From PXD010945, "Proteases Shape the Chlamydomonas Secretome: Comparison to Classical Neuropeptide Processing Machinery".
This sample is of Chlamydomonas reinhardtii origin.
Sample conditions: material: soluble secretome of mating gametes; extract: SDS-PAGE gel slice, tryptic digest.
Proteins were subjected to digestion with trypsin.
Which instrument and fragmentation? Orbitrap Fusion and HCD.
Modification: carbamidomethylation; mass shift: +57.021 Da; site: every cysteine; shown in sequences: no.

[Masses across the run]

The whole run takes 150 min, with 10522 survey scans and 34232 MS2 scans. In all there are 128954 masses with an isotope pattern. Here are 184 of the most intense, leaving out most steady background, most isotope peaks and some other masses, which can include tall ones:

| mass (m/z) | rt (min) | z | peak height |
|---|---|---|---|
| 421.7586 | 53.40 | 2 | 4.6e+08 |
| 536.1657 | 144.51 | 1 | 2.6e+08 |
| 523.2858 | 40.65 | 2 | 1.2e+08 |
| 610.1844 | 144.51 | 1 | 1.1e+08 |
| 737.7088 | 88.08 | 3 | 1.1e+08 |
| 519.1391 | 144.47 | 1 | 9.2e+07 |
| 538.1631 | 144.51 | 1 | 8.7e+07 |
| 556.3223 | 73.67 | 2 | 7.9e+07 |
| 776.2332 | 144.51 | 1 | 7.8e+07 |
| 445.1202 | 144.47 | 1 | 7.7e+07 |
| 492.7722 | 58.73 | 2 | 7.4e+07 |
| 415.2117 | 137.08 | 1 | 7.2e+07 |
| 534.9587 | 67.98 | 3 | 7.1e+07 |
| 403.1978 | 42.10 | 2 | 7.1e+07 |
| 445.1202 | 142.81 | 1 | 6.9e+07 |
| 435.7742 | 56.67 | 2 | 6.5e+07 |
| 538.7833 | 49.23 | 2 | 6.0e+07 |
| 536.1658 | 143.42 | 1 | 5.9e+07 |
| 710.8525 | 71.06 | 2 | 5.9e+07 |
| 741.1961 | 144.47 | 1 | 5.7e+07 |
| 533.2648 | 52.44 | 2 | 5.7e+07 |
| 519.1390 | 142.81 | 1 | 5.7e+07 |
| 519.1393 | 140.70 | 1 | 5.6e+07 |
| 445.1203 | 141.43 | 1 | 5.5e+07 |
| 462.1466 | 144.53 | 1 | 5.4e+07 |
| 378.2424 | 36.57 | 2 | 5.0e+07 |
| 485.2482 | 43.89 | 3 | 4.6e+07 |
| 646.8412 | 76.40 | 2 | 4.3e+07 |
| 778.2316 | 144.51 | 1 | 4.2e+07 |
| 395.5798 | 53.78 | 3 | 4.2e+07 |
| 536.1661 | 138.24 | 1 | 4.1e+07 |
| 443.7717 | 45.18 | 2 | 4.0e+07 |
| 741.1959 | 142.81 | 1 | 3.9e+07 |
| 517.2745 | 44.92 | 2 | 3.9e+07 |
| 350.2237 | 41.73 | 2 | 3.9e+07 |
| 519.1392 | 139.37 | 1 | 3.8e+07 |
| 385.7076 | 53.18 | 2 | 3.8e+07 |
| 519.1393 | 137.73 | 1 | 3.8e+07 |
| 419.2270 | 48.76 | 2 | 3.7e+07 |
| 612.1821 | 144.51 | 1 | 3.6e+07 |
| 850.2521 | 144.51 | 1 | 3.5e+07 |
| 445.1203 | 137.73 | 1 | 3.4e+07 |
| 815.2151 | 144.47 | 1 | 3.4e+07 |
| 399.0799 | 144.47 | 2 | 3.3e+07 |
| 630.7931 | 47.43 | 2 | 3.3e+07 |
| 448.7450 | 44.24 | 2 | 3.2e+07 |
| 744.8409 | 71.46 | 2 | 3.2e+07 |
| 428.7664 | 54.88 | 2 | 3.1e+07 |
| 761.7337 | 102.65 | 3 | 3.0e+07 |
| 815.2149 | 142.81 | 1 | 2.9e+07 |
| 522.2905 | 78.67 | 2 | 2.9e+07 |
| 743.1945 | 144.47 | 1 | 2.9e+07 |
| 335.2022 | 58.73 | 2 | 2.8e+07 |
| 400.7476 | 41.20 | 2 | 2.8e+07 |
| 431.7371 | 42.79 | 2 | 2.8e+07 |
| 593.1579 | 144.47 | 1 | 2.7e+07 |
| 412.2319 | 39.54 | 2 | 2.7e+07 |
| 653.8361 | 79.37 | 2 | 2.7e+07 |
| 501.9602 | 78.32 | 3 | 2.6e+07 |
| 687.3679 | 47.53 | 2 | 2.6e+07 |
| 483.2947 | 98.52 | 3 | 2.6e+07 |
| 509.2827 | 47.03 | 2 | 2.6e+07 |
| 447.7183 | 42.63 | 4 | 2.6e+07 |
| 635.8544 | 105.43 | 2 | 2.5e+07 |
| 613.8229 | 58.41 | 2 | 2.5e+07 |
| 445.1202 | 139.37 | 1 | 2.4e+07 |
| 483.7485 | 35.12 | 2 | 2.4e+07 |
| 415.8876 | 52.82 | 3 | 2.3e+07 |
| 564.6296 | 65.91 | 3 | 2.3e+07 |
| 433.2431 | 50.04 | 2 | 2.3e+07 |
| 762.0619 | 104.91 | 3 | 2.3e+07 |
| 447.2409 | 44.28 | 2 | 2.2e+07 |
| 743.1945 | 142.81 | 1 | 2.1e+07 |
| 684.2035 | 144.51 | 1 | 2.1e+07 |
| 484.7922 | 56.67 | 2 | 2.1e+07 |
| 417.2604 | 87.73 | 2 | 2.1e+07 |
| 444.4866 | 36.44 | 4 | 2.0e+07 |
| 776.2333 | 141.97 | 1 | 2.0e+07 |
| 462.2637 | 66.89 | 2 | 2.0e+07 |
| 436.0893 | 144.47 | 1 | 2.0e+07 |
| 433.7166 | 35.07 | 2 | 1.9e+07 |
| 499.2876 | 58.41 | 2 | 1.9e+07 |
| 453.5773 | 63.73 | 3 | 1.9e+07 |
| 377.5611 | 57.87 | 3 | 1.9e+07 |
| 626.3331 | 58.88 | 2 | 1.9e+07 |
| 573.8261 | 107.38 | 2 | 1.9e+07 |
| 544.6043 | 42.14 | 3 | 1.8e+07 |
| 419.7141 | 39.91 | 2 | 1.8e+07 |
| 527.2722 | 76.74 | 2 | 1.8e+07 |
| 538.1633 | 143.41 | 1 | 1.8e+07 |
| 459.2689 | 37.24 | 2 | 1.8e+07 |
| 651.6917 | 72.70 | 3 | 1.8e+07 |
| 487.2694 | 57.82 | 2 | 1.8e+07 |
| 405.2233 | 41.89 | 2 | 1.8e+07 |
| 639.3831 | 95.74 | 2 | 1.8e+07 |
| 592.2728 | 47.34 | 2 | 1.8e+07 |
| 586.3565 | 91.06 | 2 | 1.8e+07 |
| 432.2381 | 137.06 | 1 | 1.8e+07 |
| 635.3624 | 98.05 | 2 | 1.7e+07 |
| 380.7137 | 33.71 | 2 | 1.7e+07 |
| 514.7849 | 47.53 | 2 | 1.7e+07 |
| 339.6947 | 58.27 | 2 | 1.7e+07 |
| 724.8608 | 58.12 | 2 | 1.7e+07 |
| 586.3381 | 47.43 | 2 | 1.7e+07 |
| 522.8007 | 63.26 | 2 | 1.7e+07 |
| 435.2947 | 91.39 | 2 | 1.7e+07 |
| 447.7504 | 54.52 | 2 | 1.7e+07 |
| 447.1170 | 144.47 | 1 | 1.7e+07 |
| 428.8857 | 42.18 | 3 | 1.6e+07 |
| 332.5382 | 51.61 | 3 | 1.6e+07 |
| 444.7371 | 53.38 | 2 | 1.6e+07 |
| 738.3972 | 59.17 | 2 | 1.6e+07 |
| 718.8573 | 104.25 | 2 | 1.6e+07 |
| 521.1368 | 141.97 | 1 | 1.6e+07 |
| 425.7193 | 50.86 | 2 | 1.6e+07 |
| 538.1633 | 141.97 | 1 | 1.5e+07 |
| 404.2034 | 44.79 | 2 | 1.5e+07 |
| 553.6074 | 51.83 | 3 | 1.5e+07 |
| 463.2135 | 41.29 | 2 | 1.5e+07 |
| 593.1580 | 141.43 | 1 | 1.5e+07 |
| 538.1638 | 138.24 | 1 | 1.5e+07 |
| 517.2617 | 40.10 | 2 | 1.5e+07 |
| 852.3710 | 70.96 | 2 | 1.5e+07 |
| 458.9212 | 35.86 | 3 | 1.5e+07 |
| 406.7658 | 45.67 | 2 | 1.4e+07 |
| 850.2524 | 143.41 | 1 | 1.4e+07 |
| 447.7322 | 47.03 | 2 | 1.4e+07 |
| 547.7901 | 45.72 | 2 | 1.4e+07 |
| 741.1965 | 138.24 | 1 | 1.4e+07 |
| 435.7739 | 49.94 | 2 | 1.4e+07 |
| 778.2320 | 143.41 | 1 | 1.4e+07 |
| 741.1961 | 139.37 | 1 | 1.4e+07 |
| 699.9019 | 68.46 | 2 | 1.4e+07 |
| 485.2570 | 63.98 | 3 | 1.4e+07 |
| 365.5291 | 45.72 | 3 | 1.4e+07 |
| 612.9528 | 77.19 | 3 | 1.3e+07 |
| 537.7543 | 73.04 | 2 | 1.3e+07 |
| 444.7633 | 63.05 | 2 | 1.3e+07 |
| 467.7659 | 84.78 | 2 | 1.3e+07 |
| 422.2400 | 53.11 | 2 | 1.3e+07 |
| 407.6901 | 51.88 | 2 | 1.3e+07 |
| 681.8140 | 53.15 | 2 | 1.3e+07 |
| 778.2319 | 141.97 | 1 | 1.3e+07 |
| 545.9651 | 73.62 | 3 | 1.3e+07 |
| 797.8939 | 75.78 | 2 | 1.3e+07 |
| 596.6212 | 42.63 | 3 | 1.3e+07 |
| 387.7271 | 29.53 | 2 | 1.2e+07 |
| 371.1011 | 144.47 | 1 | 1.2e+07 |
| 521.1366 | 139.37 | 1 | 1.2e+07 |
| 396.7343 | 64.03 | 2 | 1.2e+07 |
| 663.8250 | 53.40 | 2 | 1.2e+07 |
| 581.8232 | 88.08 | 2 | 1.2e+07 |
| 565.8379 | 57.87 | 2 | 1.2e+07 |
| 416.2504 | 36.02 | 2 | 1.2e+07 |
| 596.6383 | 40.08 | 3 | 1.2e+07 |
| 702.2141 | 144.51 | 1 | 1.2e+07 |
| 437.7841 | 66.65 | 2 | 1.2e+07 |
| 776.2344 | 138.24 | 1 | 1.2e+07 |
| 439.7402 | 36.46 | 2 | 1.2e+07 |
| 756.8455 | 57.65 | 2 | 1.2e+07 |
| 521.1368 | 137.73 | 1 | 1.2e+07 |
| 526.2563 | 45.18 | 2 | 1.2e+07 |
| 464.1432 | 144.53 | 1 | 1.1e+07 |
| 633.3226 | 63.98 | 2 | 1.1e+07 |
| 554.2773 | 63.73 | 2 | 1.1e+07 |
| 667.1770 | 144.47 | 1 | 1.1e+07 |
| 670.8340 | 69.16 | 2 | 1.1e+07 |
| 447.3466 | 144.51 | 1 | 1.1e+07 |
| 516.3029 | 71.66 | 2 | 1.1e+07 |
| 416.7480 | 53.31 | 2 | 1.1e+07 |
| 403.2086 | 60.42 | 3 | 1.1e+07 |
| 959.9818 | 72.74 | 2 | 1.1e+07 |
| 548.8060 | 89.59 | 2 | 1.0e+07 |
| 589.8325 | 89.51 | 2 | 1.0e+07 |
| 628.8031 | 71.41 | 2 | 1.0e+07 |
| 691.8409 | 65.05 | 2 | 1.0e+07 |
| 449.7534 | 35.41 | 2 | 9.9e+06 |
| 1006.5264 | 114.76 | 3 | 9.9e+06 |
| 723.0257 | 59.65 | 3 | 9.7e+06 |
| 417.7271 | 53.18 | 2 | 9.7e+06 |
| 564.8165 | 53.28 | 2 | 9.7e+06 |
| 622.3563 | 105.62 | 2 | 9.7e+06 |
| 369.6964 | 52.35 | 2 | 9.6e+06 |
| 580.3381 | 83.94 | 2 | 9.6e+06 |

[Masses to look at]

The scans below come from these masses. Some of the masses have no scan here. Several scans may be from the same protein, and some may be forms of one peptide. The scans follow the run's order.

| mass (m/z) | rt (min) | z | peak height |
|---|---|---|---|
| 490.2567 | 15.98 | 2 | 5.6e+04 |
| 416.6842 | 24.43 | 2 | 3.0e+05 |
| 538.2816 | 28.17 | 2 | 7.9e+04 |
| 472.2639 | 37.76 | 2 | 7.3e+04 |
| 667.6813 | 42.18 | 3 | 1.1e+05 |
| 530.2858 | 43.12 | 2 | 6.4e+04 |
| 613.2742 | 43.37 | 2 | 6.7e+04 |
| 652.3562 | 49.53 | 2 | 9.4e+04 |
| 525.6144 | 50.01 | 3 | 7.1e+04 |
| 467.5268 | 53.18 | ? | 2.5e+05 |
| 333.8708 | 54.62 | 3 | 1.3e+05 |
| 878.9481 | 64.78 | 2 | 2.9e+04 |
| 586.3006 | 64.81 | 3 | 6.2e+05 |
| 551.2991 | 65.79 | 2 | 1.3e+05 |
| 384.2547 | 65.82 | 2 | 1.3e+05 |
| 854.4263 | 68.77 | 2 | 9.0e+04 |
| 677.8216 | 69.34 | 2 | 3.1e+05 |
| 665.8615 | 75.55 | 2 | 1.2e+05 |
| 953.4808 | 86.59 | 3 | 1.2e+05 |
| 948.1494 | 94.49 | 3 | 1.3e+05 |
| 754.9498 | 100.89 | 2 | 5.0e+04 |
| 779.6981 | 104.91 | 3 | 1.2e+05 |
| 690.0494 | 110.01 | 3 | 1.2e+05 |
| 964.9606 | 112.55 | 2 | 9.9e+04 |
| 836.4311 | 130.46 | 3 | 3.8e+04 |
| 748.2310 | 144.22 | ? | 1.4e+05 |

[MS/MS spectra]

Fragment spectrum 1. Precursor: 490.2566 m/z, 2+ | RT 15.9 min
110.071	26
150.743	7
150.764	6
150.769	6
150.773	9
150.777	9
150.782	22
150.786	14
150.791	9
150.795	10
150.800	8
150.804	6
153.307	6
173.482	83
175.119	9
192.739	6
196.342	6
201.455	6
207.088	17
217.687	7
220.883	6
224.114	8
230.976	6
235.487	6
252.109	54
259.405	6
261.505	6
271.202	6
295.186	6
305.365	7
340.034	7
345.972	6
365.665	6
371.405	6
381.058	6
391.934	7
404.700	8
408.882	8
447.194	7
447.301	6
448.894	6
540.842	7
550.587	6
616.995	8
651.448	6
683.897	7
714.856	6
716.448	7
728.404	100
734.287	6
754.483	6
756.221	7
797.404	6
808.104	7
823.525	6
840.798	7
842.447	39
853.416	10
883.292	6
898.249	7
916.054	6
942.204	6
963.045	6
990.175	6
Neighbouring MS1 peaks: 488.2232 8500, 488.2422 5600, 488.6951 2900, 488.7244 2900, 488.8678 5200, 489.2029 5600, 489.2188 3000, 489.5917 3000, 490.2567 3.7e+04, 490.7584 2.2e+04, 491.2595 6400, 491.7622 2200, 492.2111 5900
ID: HNPTQLNR (90%)
From: peptidylprolyl isomerase (CHLRE_01g012150v5, A0A2K3E5I4)
Identified fragments: 110.071 is imm. H | 175.119 is y1 | 224.114 is a2 | 252.109 is b2 | 728.404 is y6 | 842.447 is y7

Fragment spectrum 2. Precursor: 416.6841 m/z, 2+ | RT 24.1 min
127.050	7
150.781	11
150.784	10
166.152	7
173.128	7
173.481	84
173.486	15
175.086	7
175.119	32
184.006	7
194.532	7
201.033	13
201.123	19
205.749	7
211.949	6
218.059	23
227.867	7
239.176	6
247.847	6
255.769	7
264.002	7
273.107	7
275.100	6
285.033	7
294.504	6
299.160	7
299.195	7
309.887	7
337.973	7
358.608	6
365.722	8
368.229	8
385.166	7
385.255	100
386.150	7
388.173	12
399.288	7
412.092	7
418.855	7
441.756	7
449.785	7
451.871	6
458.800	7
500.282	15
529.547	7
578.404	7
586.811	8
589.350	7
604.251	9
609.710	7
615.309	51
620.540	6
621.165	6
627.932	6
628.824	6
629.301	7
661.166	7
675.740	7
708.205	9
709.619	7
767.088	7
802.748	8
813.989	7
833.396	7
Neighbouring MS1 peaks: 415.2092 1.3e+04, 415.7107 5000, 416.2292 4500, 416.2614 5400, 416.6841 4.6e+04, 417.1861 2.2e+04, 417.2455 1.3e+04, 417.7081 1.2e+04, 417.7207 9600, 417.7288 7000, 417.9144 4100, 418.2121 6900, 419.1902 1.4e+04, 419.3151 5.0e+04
ID: GCDDPIR (99%)
From: peptidylprolyl isomerase (CHLRE_01g012150v5, A0A2K3E5I4)
Identified fragments: 175.119 is y1 | 218.059 is b2 | 368.229 is y3-NH3 | 385.255 is y3 | 388.173 is y6²⁺ | 500.282 is y4 | 615.309 is y5

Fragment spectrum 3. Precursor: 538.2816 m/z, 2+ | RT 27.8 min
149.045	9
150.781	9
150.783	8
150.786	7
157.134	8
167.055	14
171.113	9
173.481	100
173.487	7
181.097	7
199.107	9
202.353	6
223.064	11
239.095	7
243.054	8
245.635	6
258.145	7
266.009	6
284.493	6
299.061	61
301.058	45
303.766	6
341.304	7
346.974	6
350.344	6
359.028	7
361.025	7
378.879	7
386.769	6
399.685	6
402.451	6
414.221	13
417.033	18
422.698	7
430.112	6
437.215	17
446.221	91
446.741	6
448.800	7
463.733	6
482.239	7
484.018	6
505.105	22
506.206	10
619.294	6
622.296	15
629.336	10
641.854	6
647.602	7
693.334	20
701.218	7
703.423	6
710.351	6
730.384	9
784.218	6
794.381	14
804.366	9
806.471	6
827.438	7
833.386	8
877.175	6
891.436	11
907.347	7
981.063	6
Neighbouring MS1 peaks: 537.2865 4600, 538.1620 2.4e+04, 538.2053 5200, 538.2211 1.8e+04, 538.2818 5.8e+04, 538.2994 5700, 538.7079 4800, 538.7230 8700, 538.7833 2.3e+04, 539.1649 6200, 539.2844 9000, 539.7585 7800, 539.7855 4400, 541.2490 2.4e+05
ID: LAPTATAAM[Oxidation]GR (90%)
From: MT4 (Q944P3)
Identified fragments: 157.134 is a2 | 414.221 is y9-CH4SO²⁺ | 437.215 is y9-H2O²⁺ | 446.221 is y9²⁺ | 622.296 is y6 | 629.336 is y7-CH4SO | 693.334 is y7 | 730.384 is y8-CH4SO | 794.381 is y8 | 827.438 is y9-CH4SO | 891.436 is y9

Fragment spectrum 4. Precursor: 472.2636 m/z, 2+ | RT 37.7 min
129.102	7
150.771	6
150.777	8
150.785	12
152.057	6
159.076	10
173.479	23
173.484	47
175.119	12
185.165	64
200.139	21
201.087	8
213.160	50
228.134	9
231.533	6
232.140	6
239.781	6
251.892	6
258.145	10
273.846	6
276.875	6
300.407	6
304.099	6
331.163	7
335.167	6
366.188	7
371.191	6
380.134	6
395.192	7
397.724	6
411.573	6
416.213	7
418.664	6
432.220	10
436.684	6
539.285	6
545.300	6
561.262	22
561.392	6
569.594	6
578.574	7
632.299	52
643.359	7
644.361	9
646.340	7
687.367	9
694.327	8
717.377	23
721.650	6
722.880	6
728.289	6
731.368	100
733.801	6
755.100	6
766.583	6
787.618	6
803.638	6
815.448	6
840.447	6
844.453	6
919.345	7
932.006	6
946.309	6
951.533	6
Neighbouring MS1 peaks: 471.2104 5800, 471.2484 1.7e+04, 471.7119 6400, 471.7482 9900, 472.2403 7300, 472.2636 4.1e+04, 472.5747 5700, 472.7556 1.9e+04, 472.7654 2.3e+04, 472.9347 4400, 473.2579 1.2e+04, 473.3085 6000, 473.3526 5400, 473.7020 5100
ID: VLVAEAEGR (99%)
From: Cilia- and flagella-associated protein 61 (CFAP61, A8IF44)
Identified fragments: 175.119 is y1 | 185.165 is a2 | 201.087 is AE internal | 213.160 is b2 | 232.140 is y2 | 366.188 is y7²⁺ | 371.191 is VAEA internal | 432.220 is y4 | 561.262 is y5 | 632.299 is y6 | 731.368 is y7 | 844.453 is y8

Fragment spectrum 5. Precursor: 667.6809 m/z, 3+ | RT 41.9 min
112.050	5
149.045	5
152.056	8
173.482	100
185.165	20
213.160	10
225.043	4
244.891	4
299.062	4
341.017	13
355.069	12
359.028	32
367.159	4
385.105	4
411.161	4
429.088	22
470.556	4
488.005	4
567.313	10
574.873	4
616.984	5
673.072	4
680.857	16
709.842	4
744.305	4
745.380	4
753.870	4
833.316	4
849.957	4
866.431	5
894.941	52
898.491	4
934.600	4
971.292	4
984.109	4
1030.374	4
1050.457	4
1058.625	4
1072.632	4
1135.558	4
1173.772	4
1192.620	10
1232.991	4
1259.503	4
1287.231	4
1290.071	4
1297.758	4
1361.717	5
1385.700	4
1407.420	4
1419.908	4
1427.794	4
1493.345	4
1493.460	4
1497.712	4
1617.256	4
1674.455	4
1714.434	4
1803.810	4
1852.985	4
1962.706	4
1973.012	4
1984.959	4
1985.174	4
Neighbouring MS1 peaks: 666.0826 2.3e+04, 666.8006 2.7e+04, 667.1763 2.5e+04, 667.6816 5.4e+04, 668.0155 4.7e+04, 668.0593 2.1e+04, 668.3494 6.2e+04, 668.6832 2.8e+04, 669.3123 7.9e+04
ID: VLGGGGAEPAPAKEEAPPPEK (90%)
From: TRAF3-interacting protein 1 (CHLRE_11g467739v5, A8JBY2)
Identified fragments: 185.165 is a2 | 213.160 is b2 | 567.313 is y5 | 680.857 is y13²⁺ | 745.380 is y14²⁺ | 866.431 is y18²⁺ | 894.941 is y19²⁺ | 1192.620 is y11

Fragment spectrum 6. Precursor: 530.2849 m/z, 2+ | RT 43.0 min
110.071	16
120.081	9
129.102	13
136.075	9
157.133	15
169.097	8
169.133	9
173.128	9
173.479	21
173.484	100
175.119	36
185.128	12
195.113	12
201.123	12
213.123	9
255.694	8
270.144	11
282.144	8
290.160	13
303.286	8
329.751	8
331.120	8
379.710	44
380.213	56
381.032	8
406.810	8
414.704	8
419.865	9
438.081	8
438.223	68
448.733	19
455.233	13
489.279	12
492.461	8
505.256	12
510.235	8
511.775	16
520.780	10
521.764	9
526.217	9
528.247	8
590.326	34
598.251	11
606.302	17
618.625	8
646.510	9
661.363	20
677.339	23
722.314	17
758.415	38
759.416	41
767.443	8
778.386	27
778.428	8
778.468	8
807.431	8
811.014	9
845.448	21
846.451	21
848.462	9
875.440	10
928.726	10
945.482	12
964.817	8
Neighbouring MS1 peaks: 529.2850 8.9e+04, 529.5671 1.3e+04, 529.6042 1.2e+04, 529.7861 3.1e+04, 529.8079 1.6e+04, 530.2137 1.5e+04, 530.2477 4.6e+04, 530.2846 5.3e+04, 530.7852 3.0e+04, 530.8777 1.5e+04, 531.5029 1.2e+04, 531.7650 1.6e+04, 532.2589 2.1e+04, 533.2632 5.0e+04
Compared with scan 3, this peptide measures about 15.99 Da lighter. Moved by the same mass, divided by the ion's charge: that scan's y6 to 606.302, y7 to 677.339, y8 to 778.386, y9 to 875.440, y9²⁺ to 438.223.
ID: LAPTATAAMGR (99%)
From: MT4 (Q944P3)
Identified fragments: 157.133 is a2 | 175.119 is y1 | 185.128 is b2 | 270.144 is APT internal | 438.223 is y9²⁺ | 505.256 is y5 | 606.302 is y6 | 677.339 is y7 | 778.386 is y8 | 875.440 is y9

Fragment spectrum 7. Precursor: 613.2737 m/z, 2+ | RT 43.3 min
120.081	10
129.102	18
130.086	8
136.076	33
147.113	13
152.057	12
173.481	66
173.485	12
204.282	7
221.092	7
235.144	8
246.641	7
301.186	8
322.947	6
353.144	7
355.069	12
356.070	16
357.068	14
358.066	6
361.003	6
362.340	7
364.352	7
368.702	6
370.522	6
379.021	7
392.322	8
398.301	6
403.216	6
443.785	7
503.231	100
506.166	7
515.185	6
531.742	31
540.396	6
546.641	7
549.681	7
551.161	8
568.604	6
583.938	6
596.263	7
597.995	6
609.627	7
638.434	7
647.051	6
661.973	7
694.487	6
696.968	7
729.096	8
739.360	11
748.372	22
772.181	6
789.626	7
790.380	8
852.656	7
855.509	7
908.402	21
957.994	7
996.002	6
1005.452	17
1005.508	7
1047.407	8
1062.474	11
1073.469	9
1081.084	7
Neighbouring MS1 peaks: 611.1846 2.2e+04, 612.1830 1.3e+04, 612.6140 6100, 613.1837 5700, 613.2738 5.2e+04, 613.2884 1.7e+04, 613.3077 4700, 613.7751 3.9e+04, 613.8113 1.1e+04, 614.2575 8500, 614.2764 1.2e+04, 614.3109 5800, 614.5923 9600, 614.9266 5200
ID: YGPCEEETLK (99%)
From: MT4 (Q944P3)
Identified fragments: 129.102 is y1-H2O | 130.086 is y1-NH3 | 136.076 is imm. Y | 147.113 is y1 | 221.092 is b2 | 503.231 is y8²⁺ | 531.742 is y9²⁺ | 748.372 is y6 | 908.402 is y7 | 1005.452 is y8 | 1062.474 is y9

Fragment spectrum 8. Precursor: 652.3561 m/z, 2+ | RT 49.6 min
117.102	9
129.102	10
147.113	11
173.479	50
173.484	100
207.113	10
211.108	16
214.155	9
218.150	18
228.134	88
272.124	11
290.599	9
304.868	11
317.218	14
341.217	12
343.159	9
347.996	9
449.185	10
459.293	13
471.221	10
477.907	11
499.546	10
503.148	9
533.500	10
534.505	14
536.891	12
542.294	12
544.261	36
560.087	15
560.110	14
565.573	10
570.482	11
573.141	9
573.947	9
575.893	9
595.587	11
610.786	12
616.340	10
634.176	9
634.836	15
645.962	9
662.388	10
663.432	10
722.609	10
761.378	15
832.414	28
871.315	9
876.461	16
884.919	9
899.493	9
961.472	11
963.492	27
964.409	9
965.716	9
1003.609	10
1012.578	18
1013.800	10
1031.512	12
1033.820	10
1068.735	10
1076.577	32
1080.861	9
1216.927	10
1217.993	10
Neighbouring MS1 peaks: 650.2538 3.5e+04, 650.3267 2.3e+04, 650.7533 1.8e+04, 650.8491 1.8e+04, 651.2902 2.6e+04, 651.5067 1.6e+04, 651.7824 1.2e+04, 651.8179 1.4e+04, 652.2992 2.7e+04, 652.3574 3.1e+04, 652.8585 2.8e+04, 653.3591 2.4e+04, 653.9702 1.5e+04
ID: VQLSNGM[Oxidation]VAAVAK (99%)
From: peptidylprolyl isomerase (CHLRE_01g012150v5, A0A2K3E5I4)
Identified fragments: 129.102 is y1-H2O | 147.113 is y1 | 211.108 is b2-NH3 | 218.150 is y2 | 228.134 is b2 | 317.218 is y3 | 341.217 is b3 | 459.293 is y5 | 542.294 is b5 | 876.461 is y9 | 899.493 is y10-CH4SO | 963.492 is y10 | 1012.578 is y11-CH4SO | 1076.577 is y11

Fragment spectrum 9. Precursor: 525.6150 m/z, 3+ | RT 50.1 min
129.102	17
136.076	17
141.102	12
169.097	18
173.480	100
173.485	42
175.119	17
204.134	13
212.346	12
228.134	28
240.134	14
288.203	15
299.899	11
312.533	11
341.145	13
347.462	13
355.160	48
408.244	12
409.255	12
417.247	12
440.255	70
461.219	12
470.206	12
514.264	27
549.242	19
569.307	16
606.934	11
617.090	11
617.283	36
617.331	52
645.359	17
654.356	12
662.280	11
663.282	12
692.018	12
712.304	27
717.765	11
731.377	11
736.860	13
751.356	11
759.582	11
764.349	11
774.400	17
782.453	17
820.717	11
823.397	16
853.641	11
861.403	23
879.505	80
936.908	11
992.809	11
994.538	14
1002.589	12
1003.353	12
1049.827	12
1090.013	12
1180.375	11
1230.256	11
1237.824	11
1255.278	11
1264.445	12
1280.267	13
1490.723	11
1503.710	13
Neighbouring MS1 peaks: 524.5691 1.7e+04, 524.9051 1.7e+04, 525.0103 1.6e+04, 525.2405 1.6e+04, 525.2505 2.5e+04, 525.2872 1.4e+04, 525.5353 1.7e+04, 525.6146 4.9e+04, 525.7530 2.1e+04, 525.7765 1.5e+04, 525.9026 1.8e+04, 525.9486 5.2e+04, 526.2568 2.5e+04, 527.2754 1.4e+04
ID: INNPAADPPLRPDGK (99%)
From: MT4 (Q944P3)
Identified fragments: 129.102 is y1-H2O | 204.134 is y2 | 228.134 is b2 | 240.134 is PAA internal | 355.160 is PAAD internal | 440.255 is y8²⁺ | 617.331 is y12²⁺ | 731.377 is y14²⁺ | 782.453 is y7 | 879.505 is y8 | 994.538 is y9
Probable co-eluting peptide: AHPDQYPFGQCPR, 3+, precursor 524.91. Ions: 175.119 is y1 | 549.242 is b5 | 617.283 is y5 | 712.304 is b6 | 764.349 is y6 | 861.403 is y7

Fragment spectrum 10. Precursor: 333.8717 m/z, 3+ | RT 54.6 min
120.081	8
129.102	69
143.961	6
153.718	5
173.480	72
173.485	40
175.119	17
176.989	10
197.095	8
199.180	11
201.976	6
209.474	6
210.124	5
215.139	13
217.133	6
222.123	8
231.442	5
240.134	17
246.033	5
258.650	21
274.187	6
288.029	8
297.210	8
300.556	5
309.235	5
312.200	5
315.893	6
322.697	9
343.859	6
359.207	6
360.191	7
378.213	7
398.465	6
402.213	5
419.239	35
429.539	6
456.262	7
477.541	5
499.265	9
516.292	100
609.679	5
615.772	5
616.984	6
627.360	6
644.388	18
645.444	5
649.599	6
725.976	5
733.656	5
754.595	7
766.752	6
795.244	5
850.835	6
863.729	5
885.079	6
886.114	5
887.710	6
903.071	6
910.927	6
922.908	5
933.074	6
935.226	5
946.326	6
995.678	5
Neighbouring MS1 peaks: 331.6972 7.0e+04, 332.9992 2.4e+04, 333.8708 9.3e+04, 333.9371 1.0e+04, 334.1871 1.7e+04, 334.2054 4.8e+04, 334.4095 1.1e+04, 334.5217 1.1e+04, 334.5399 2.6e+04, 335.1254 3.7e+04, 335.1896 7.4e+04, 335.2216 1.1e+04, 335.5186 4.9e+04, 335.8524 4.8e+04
ID: LLEKPPFR (95%)
From: TRAF3-interacting protein 1 (CHLRE_11g467739v5, A8JBY2)
Identified fragments: 120.081 is imm. F | 175.119 is y1 | 199.180 is a2 | 210.124 is y3²⁺ | 258.650 is y4²⁺ | 322.697 is y5²⁺ | 378.213 is y6-H2O²⁺ | 402.213 is y3-NH3 | 419.239 is y3 | 499.265 is y4-NH3 | 516.292 is y4 | 627.360 is y5-NH3 | 644.388 is y5

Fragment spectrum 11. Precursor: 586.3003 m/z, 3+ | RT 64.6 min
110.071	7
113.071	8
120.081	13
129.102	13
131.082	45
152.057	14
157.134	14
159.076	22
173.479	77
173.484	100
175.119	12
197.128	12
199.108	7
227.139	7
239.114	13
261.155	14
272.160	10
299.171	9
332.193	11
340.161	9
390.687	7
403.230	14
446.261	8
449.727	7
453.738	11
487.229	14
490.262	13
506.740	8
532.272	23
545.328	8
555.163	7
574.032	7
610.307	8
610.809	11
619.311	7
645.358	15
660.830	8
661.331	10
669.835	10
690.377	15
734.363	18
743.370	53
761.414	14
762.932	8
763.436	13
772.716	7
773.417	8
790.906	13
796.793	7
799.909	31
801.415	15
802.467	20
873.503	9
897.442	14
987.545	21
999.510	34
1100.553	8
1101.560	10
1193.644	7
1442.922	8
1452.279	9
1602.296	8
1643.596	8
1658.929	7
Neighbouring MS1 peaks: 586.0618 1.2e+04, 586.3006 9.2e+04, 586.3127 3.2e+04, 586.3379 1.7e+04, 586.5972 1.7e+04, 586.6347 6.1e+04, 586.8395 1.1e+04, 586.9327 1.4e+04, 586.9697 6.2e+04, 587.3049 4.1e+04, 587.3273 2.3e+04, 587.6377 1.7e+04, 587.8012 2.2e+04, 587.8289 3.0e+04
ID: SAIFTHTPEQLEAANK (99%)
From: peptidylprolyl isomerase (CHLRE_01g012150v5, A0A2K3E5I4)
Identified fragments: 110.071 is imm. H | 120.081 is imm. F | 129.102 is y1-H2O | 131.082 is y2²⁺ | 159.076 is b2 | 199.108 is TP internal | 239.114 is TH internal | 261.155 is y2 | 272.160 is b3 | 332.193 is y3 | 340.161 is THT internal | 403.230 is y4 | 487.229 is FTHT internal | 532.272 is y5 | 610.307 is y11-H2O²⁺ | 610.809 is y11-H2O²⁺ 13C | 619.311 is y11²⁺ | 645.358 is y6 | 660.830 is y12-H2O²⁺ | 661.331 is y12-H2O²⁺ 13C | 669.835 is y12²⁺ | 734.363 is y13-H2O²⁺ | 743.370 is y13²⁺ | 773.417 is y7 | 790.906 is y14-H2O²⁺ | 799.909 is y14²⁺ | 999.510 is y9 | 1100.553 is y10 | 1101.560 is y10 13C

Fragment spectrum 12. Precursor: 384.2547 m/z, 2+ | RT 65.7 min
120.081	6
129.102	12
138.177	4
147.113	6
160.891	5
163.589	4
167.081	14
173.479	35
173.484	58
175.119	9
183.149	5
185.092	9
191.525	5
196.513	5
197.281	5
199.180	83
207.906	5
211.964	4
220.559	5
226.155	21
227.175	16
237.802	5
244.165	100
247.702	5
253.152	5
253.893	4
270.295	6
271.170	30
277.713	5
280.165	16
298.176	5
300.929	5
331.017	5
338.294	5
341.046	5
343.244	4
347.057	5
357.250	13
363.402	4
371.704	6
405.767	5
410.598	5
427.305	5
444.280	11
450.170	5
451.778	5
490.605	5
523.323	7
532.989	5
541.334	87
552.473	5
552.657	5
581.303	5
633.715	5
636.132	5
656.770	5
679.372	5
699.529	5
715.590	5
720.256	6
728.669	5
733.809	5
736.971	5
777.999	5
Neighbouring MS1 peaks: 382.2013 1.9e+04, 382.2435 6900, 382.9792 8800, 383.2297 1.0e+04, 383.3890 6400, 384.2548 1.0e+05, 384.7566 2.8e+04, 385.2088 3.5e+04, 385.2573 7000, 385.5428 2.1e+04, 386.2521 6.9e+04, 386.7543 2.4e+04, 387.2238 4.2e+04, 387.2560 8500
ID: ILPSLPK (99%)
From: Ribosomal protein L1 (CHLRE_07g314100v5, A8I645)
Identified fragments: 129.102 is y1-H2O | 147.113 is y1 | 167.081 is PS-H2O internal | 185.092 is PS internal | 199.180 is a2 | 226.155 is y2-H2O | 227.175 is b2 | 244.165 is y2 | 271.170 is y5²⁺ | 280.165 is LPS-H2O internal | 298.176 is LPS internal | 357.250 is y3 | 444.280 is y4 | 523.323 is y5-H2O | 541.334 is y5

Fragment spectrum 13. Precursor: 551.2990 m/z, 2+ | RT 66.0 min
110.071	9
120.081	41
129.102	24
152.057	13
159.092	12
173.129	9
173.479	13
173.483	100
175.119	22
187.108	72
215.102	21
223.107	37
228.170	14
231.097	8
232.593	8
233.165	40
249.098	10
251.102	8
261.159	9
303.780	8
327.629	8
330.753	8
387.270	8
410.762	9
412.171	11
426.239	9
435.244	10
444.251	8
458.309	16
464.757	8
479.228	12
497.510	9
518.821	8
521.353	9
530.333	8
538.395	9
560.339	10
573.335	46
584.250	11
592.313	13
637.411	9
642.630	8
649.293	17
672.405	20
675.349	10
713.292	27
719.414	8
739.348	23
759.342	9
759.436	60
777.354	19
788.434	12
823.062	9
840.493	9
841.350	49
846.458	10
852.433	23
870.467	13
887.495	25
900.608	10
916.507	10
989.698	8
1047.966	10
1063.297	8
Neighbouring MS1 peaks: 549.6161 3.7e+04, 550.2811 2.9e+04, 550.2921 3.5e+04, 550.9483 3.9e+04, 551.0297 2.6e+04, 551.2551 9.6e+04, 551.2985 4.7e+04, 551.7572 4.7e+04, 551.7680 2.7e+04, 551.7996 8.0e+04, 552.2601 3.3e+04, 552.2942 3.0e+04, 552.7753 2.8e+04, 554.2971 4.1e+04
ID: DVQSVDALVR (99%)
From: Cilia- and flagella-associated protein 61 (CFAP61, A8IF44)
Identified fragments: 175.119 is y1 | 187.108 is a2 | 215.102 is b2 | 387.270 is y3 | 435.244 is y8-H2O²⁺ | 444.251 is y8²⁺ | 458.309 is y4 | 573.335 is y5 | 672.405 is y6 | 759.436 is y7 | 870.467 is y8-NH3 | 887.495 is y8

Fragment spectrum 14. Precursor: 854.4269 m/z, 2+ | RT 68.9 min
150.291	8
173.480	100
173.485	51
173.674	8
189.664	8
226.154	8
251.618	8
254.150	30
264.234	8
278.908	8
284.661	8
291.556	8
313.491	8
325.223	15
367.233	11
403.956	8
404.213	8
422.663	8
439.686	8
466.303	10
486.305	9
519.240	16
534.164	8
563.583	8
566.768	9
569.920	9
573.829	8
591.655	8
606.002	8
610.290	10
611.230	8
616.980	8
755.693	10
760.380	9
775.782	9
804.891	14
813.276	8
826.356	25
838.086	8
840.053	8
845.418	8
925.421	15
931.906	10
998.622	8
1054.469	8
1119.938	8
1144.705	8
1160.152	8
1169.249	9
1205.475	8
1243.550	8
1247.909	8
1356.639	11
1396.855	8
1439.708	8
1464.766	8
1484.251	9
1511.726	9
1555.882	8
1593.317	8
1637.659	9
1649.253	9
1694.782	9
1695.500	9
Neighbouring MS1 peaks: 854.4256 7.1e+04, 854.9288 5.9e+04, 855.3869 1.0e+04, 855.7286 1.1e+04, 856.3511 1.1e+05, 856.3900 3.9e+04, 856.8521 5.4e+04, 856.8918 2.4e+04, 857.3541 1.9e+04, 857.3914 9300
ID: VPGVLSTEVGYSN[Deamidated]GEAK (95%)
From: peptidylprolyl isomerase (CHLRE_01g012150v5, A0A2K3E5I4)
Identified fragments: 226.154 is a3 | 254.150 is b3 | 367.233 is PGVL internal | 404.213 is y4 | 466.303 is b5 | 519.240 is y5 | 804.891 is y16²⁺ | 826.356 is y8 | 845.418 is precursor-H2O²⁺ | 925.421 is y9 | 1054.469 is y10 | 1511.726 is y15

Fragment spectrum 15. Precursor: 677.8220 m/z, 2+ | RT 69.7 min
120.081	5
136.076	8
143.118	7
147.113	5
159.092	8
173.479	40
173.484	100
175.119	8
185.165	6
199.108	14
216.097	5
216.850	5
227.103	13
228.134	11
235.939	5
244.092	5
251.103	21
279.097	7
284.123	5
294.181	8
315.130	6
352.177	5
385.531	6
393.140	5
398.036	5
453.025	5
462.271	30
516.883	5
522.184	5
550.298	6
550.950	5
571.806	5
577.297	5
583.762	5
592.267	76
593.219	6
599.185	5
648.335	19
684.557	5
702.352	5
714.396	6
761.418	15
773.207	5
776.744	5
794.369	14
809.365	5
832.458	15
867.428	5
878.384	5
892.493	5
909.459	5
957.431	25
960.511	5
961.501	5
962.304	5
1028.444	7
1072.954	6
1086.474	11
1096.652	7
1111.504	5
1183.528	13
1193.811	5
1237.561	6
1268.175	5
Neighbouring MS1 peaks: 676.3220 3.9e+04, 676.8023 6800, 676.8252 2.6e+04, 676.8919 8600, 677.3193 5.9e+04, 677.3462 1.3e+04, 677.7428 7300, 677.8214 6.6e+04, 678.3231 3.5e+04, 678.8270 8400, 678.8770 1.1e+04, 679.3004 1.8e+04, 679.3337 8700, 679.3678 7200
ID: DYNEAIADPAFK selected as M+1 (99%)
From: Tryptophan synthase (CHLRE_03g161400v5, A8IFZ9)
Identified fragments: 120.081 is imm. F | 136.076 is imm. Y | 147.113 is y1 | 251.103 is a2 | 279.097 is b2 | 284.123 is ADP internal | 294.181 is y2 | 315.130 is NEA internal | 393.140 is b3 | 462.271 is y4 | 522.184 is b4 | 577.297 is y5 | 593.219 is b5 | 648.335 is y6 | 761.418 is y7 | 832.458 is y8 | 961.501 is y9

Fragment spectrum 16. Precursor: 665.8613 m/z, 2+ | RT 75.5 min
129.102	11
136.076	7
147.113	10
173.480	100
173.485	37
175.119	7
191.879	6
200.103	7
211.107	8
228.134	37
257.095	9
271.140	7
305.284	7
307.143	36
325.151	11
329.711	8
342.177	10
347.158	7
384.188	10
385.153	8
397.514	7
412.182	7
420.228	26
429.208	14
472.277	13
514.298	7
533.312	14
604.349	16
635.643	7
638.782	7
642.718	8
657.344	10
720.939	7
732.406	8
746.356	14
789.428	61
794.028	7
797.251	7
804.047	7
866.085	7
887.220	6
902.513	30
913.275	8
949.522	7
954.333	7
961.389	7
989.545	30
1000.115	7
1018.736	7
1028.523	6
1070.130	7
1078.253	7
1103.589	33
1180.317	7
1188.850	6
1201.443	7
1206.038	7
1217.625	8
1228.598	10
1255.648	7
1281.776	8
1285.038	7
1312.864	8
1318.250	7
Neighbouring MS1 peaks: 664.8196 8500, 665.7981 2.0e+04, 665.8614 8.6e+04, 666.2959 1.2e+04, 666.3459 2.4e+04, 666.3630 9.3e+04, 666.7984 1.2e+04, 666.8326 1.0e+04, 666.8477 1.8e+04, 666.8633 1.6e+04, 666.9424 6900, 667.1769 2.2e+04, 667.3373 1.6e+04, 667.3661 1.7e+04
ID: INNSLGQALLCK (99%)
From: Tryptophan synthase (CHLRE_03g161400v5, A8IFZ9)
Identified fragments: 129.102 is y1-H2O | 147.113 is y1 | 200.103 is QA internal | 211.107 is b2-NH3 | 228.134 is b2 | 307.143 is y2 | 325.151 is b3-NH3 | 342.177 is b3 | 412.182 is b4-NH3 | 420.228 is y3 | 429.208 is b4 | 533.312 is y4 | 604.349 is y5 | 657.344 is precursor-NH3²⁺ | 732.406 is y6 | 789.428 is y7 | 902.513 is y8 | 989.545 is y9 | 1103.589 is y10 | 1217.625 is y11

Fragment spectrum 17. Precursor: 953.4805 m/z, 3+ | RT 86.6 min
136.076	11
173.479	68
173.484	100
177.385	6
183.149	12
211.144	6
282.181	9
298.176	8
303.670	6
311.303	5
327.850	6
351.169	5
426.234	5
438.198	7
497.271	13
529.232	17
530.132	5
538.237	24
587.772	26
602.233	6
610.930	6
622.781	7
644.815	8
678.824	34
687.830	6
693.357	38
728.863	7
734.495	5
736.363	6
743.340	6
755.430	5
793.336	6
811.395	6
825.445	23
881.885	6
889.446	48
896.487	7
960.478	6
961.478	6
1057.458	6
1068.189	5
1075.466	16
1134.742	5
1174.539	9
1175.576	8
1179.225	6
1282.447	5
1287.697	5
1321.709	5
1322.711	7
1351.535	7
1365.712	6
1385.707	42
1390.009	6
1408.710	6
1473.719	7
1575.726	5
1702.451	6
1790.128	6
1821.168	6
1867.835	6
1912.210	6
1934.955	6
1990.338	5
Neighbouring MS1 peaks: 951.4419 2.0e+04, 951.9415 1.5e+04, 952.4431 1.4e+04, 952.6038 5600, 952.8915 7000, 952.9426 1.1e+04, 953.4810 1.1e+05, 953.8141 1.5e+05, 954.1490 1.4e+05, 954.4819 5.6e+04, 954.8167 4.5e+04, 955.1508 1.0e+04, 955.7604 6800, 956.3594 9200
ID: EAYGEKDPNAVISVPISQAPAGLEAGM[Oxidation]K (90%)
From: peptidylprolyl isomerase (CHLRE_01g012150v5, A0A2K3E5I4)
Identified fragments: 136.076 is imm. Y | 183.149 is PI-CO internal | 211.144 is PI internal | 298.176 is PIS internal | 351.169 is y3 | 426.234 is PISQ internal | 497.271 is PISQA internal | 529.232 is b10-H2O²⁺ | 538.237 is b10²⁺ | 587.772 is b11²⁺ | 678.824 is b13-H2O²⁺ | 687.830 is b13²⁺ | 693.357 is y14²⁺ | 793.336 is b7 | 825.445 is y9-CH4SO | 889.446 is y9 | 896.487 is y10-CH4SO | 960.478 is y10 | 961.478 is y10 13C | 1057.458 is b10-H2O | 1075.466 is b10 | 1174.539 is b11 | 1175.576 is y12 | 1321.709 is y14-CH4SO | 1322.711 is y14-CH4SO 13C | 1385.707 is y14 | 1473.719 is b14

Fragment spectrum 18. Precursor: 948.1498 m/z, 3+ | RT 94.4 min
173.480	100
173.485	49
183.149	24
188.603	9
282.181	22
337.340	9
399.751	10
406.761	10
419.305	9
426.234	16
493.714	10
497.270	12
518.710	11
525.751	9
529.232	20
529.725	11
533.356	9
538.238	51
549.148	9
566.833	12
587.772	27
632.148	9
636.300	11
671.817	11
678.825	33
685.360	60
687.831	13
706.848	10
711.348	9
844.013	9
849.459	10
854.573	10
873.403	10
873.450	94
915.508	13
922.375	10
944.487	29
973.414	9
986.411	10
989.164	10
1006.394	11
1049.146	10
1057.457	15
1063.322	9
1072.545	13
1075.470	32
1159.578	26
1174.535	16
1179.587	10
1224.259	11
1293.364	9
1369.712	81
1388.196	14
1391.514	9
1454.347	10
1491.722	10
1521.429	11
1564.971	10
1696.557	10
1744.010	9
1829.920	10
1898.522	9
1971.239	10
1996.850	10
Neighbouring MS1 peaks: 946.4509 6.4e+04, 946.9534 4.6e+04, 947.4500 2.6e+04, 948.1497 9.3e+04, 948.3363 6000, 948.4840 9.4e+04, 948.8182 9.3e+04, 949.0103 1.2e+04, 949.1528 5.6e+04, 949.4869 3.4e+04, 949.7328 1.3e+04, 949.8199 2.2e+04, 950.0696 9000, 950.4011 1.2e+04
Against scan 17, this peptide measures about 15.99 Da lighter. Recurring here: that scan's b10, b10²⁺, b11, b11²⁺ and b13²⁺. Shifted by that mass, divided by the ion's charge: scan 17's y9 to 873.450, y10 to 944.487, y12 to 1159.578, y14 to 1369.712, y14²⁺ to 685.360.
ID: EAYGEKDPNAVISVPISQAPAGLEAGMK (90%)
From: peptidylprolyl isomerase (CHLRE_01g012150v5, A0A2K3E5I4)
Identified fragments: 426.234 is PISQ internal | 493.714 is b9-H2O²⁺ | 497.270 is PISQA internal | 529.232 is b10-H2O²⁺ | 529.725 is b10-NH3²⁺ | 538.238 is b10²⁺ | 587.772 is b11²⁺ | 678.825 is b13-H2O²⁺ | 685.360 is y14²⁺ | 687.831 is b13²⁺ | 873.450 is y9 | 944.487 is y10 | 1057.457 is b10-H2O | 1072.545 is y11 | 1075.470 is b10 | 1159.578 is y12 | 1174.535 is b11 | 1369.712 is y14

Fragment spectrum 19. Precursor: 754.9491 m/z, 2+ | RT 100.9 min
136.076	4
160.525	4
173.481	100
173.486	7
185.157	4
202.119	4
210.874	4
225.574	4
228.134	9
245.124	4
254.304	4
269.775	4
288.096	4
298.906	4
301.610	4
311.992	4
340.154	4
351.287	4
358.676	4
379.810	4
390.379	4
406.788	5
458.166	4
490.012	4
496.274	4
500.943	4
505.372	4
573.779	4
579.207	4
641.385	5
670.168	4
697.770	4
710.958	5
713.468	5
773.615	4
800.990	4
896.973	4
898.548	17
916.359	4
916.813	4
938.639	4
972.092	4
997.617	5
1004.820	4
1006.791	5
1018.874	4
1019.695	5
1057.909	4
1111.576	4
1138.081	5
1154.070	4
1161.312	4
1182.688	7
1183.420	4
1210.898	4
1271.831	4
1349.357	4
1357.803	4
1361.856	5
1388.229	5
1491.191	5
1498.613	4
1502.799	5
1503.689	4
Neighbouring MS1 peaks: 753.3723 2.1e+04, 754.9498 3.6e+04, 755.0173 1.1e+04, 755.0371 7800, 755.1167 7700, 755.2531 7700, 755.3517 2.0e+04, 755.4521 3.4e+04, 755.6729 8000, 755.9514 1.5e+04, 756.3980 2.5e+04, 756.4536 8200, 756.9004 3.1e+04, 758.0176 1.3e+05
ID: LNVGGAVGQGVLAVVR (90%)
From: MT4 (Q944P3)
Identified fragments: 228.134 is b2 | 641.385 is y14²⁺ | 713.468 is y7 | 898.548 is y9 | 997.617 is y10 | 1182.688 is y13

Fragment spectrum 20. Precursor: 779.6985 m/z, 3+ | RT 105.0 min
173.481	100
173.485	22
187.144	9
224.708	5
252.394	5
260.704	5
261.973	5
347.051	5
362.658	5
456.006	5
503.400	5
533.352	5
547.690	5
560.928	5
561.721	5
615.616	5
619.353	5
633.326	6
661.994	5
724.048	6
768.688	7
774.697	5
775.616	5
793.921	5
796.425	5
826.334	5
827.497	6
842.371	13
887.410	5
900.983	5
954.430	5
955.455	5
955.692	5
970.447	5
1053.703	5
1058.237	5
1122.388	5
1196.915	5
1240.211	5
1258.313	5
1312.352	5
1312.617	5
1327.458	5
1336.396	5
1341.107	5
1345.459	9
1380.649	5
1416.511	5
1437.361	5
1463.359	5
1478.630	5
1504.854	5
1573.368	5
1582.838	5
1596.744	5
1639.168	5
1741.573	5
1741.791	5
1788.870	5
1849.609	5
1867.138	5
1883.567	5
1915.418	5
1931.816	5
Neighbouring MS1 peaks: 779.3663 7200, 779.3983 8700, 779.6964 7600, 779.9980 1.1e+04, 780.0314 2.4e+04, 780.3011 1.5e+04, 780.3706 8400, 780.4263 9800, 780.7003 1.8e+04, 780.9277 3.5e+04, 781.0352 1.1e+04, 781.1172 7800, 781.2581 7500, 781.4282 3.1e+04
ID: unassigned

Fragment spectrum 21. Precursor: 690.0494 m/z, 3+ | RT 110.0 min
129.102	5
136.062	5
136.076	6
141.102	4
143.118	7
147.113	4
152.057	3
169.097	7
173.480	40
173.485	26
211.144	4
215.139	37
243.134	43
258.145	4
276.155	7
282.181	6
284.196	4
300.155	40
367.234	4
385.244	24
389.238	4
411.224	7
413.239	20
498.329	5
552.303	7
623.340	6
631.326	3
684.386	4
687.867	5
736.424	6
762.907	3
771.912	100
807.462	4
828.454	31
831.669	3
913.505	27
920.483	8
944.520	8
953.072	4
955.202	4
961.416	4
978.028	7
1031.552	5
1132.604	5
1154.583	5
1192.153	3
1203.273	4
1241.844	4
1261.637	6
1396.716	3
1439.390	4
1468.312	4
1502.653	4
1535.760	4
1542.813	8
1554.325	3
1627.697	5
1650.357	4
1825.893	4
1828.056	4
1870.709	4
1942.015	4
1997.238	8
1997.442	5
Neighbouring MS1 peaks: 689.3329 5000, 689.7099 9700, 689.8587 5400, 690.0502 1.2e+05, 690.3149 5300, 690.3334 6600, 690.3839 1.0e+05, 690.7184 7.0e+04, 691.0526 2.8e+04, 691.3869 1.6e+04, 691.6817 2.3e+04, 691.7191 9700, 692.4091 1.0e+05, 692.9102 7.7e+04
ID: LEGIIPALETSHAIAYLEK (99%)
From: Tryptophan synthase (CHLRE_03g161400v5, A8IFZ9)
Identified fragments: 129.102 is y1-H2O | 136.076 is imm. Y | 141.102 is PA-CO internal | 147.113 is y1 | 169.097 is PA internal | 211.144 is IP internal | 215.139 is a2 | 243.134 is b2 | 258.145 is y2-H2O | 276.155 is y2 | 282.181 is IPA internal | 284.196 is GII internal | 300.155 is b3 | 385.244 is a4 | 389.238 is y3 | 411.224 is PALE internal | 413.239 is b4 | 552.303 is y4 | 623.340 is y5 | 631.326 is y11²⁺ | 687.867 is y12²⁺ | 736.424 is y6 | 762.907 is y14-H2O²⁺ | 771.912 is y14²⁺ | 807.462 is y7 | 828.454 is y15²⁺ | 913.505 is y17²⁺ | 944.520 is y8 | 978.028 is y18²⁺ | 1031.552 is y9 | 1132.604 is y10 | 1261.637 is y11 | 1542.813 is y14

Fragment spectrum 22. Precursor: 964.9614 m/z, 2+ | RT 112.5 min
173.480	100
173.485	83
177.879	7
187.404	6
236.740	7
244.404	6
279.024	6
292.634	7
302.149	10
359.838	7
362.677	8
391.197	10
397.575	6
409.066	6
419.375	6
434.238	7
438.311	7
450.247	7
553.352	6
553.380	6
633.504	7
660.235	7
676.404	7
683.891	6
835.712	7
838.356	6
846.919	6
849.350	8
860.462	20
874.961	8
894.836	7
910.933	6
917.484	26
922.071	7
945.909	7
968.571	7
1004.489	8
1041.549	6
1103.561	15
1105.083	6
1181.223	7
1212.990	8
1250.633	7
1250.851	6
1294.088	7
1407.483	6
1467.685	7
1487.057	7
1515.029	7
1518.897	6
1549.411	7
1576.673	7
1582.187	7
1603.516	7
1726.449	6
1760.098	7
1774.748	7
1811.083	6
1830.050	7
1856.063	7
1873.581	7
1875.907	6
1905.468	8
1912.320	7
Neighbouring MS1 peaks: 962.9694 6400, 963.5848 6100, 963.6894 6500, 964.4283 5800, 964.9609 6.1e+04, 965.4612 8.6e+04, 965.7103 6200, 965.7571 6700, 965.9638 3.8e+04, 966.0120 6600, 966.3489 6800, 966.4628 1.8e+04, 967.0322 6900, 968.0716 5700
ID: ATFAAGCFWGPELAFQR (90%)
From: peptidylprolyl isomerase (CHLRE_01g012150v5, A0A2K3E5I4)
Identified fragments: 302.149 is b3-H2O | 391.197 is b4 | 450.247 is y3 | 860.462 is y7 | 917.484 is y8 | 1103.561 is y9 | 1250.633 is y10 | 1467.685 is y12

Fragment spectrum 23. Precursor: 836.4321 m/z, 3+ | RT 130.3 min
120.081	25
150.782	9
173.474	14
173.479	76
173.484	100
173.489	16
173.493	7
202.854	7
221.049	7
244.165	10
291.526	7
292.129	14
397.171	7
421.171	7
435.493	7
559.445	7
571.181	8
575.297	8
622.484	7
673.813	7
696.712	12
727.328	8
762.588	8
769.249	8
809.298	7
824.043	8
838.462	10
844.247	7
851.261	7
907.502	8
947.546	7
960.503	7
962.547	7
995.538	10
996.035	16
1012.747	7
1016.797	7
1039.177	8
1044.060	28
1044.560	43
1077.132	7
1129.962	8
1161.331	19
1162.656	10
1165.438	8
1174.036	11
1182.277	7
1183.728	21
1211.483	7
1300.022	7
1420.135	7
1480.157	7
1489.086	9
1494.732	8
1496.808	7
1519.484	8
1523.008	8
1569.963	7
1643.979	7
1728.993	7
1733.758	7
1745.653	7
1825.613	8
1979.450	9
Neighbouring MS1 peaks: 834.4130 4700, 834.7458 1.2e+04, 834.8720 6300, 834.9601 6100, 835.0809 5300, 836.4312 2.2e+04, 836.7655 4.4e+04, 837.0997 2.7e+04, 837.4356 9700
ID: SGFEPSEVEANVVAALAAAAEHIPK (90%)
From: Ribosomal protein L1 (CHLRE_07g314100v5, A8I645)
Identified fragments: 120.081 is imm. F | 244.165 is y2 | 292.129 is b3 | 421.171 is b4 | 907.502 is y9 | 995.538 is y20²⁺ | 996.035 is y20²⁺ 13C | 1044.060 is y21²⁺ | 1044.560 is y21²⁺ 13C | 1162.656 is y12

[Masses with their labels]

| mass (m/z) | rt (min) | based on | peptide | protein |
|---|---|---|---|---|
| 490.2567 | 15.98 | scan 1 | HNPTQLNR | peptidylprolyl isomerase (A0A2K3E5I4) |
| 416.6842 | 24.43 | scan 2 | GCDDPIR | peptidylprolyl isomerase (A0A2K3E5I4) |
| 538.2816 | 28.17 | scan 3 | LAPTATAAM[Oxidation]GR | MT4 (Q944P3) |
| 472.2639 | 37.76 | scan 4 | VLVAEAEGR | CFAP61 |
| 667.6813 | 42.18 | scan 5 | VLGGGGAEPAPAKEEAPPPEK | TRAF3-interacting protein 1 (A8JBY2) |
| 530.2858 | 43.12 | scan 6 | LAPTATAAMGR | MT4 (Q944P3) |
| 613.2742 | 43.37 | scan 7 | YGPCEEETLK | MT4 (Q944P3) |
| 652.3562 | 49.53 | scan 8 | VQLSNGM[Oxidation]VAAVAK | peptidylprolyl isomerase (A0A2K3E5I4) |
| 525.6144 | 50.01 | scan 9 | INNPAADPPLRPDGK | MT4 (Q944P3) |
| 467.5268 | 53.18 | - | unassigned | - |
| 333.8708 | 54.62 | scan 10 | LLEKPPFR | TRAF3-interacting protein 1 (A8JBY2) |
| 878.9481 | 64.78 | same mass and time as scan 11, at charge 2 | SAIFTHTPEQLEAANK | peptidylprolyl isomerase (A0A2K3E5I4) |
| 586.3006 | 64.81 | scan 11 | SAIFTHTPEQLEAANK | peptidylprolyl isomerase (A0A2K3E5I4) |
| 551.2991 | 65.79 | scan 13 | DVQSVDALVR | CFAP61 |
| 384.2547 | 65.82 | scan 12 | ILPSLPK | Ribosomal protein L1 (A8I645) |
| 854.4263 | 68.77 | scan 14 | VPGVLSTEVGYSN[Deamidated]GEAK | peptidylprolyl isomerase (A0A2K3E5I4) |
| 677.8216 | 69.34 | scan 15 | DYNEAIADPAFK selected as M+1 | Tryptophan synthase (A8IFZ9) |
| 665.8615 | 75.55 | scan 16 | INNSLGQALLCK | Tryptophan synthase (A8IFZ9) |
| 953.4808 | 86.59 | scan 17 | EAYGEKDPNAVISVPISQAPAGLEAGM[Oxidation]K | peptidylprolyl isomerase (A0A2K3E5I4) |
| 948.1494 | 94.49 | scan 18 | EAYGEKDPNAVISVPISQAPAGLEAGMK | peptidylprolyl isomerase (A0A2K3E5I4) |
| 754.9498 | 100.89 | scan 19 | LNVGGAVGQGVLAVVR | MT4 (Q944P3) |
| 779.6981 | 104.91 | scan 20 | unassigned | - |
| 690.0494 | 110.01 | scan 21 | LEGIIPALETSHAIAYLEK | Tryptophan synthase (A8IFZ9) |
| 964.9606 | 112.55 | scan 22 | ATFAAGCFWGPELAFQR | peptidylprolyl isomerase (A0A2K3E5I4) |
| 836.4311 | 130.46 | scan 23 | SGFEPSEVEANVVAALAAAAEHIPK | Ribosomal protein L1 (A8I645) |
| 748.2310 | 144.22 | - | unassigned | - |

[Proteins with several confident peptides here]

- Scans 1, 2, 8, 11, 14, 17, 18 and 22: 7 peptides of peptidylprolyl isomerase (CHLRE_01g012150v5, A0A2K3E5I4). These scans cover residues 96-136, 173-206, 246-253, 264-279 and 328-334 of its 337 residues.
- Scans 3, 6, 7, 9 and 19: 4 peptides of MT4 (Q944P3). These scans cover residues 70-80, 125-155 and 271-280 of its 360 residues.
- Scans 4 and 13: 2 peptides of Cilia- and flagella-associated protein 61 (CFAP61, A8IF44). These scans cover residues 13-22 and 222-230 of its 1147 residues.
- Scans 5 and 10: 2 peptides of TRAF3-interacting protein 1 (CHLRE_11g467739v5, A8JBY2). These scans cover residues 28-35 and 129-149 of its 510 residues.
- Scans 12 and 23: 2 peptides of Ribosomal protein L1 (CHLRE_07g314100v5, A8I645). These scans cover residues 160-166 and 217-241 of its 286 residues.
- Scans 15, 16 and 21: 3 peptides of Tryptophan synthase (CHLRE_03g161400v5, A8IFZ9). These scans cover residues 81-92, 144-155 and 398-416 of its 448 residues.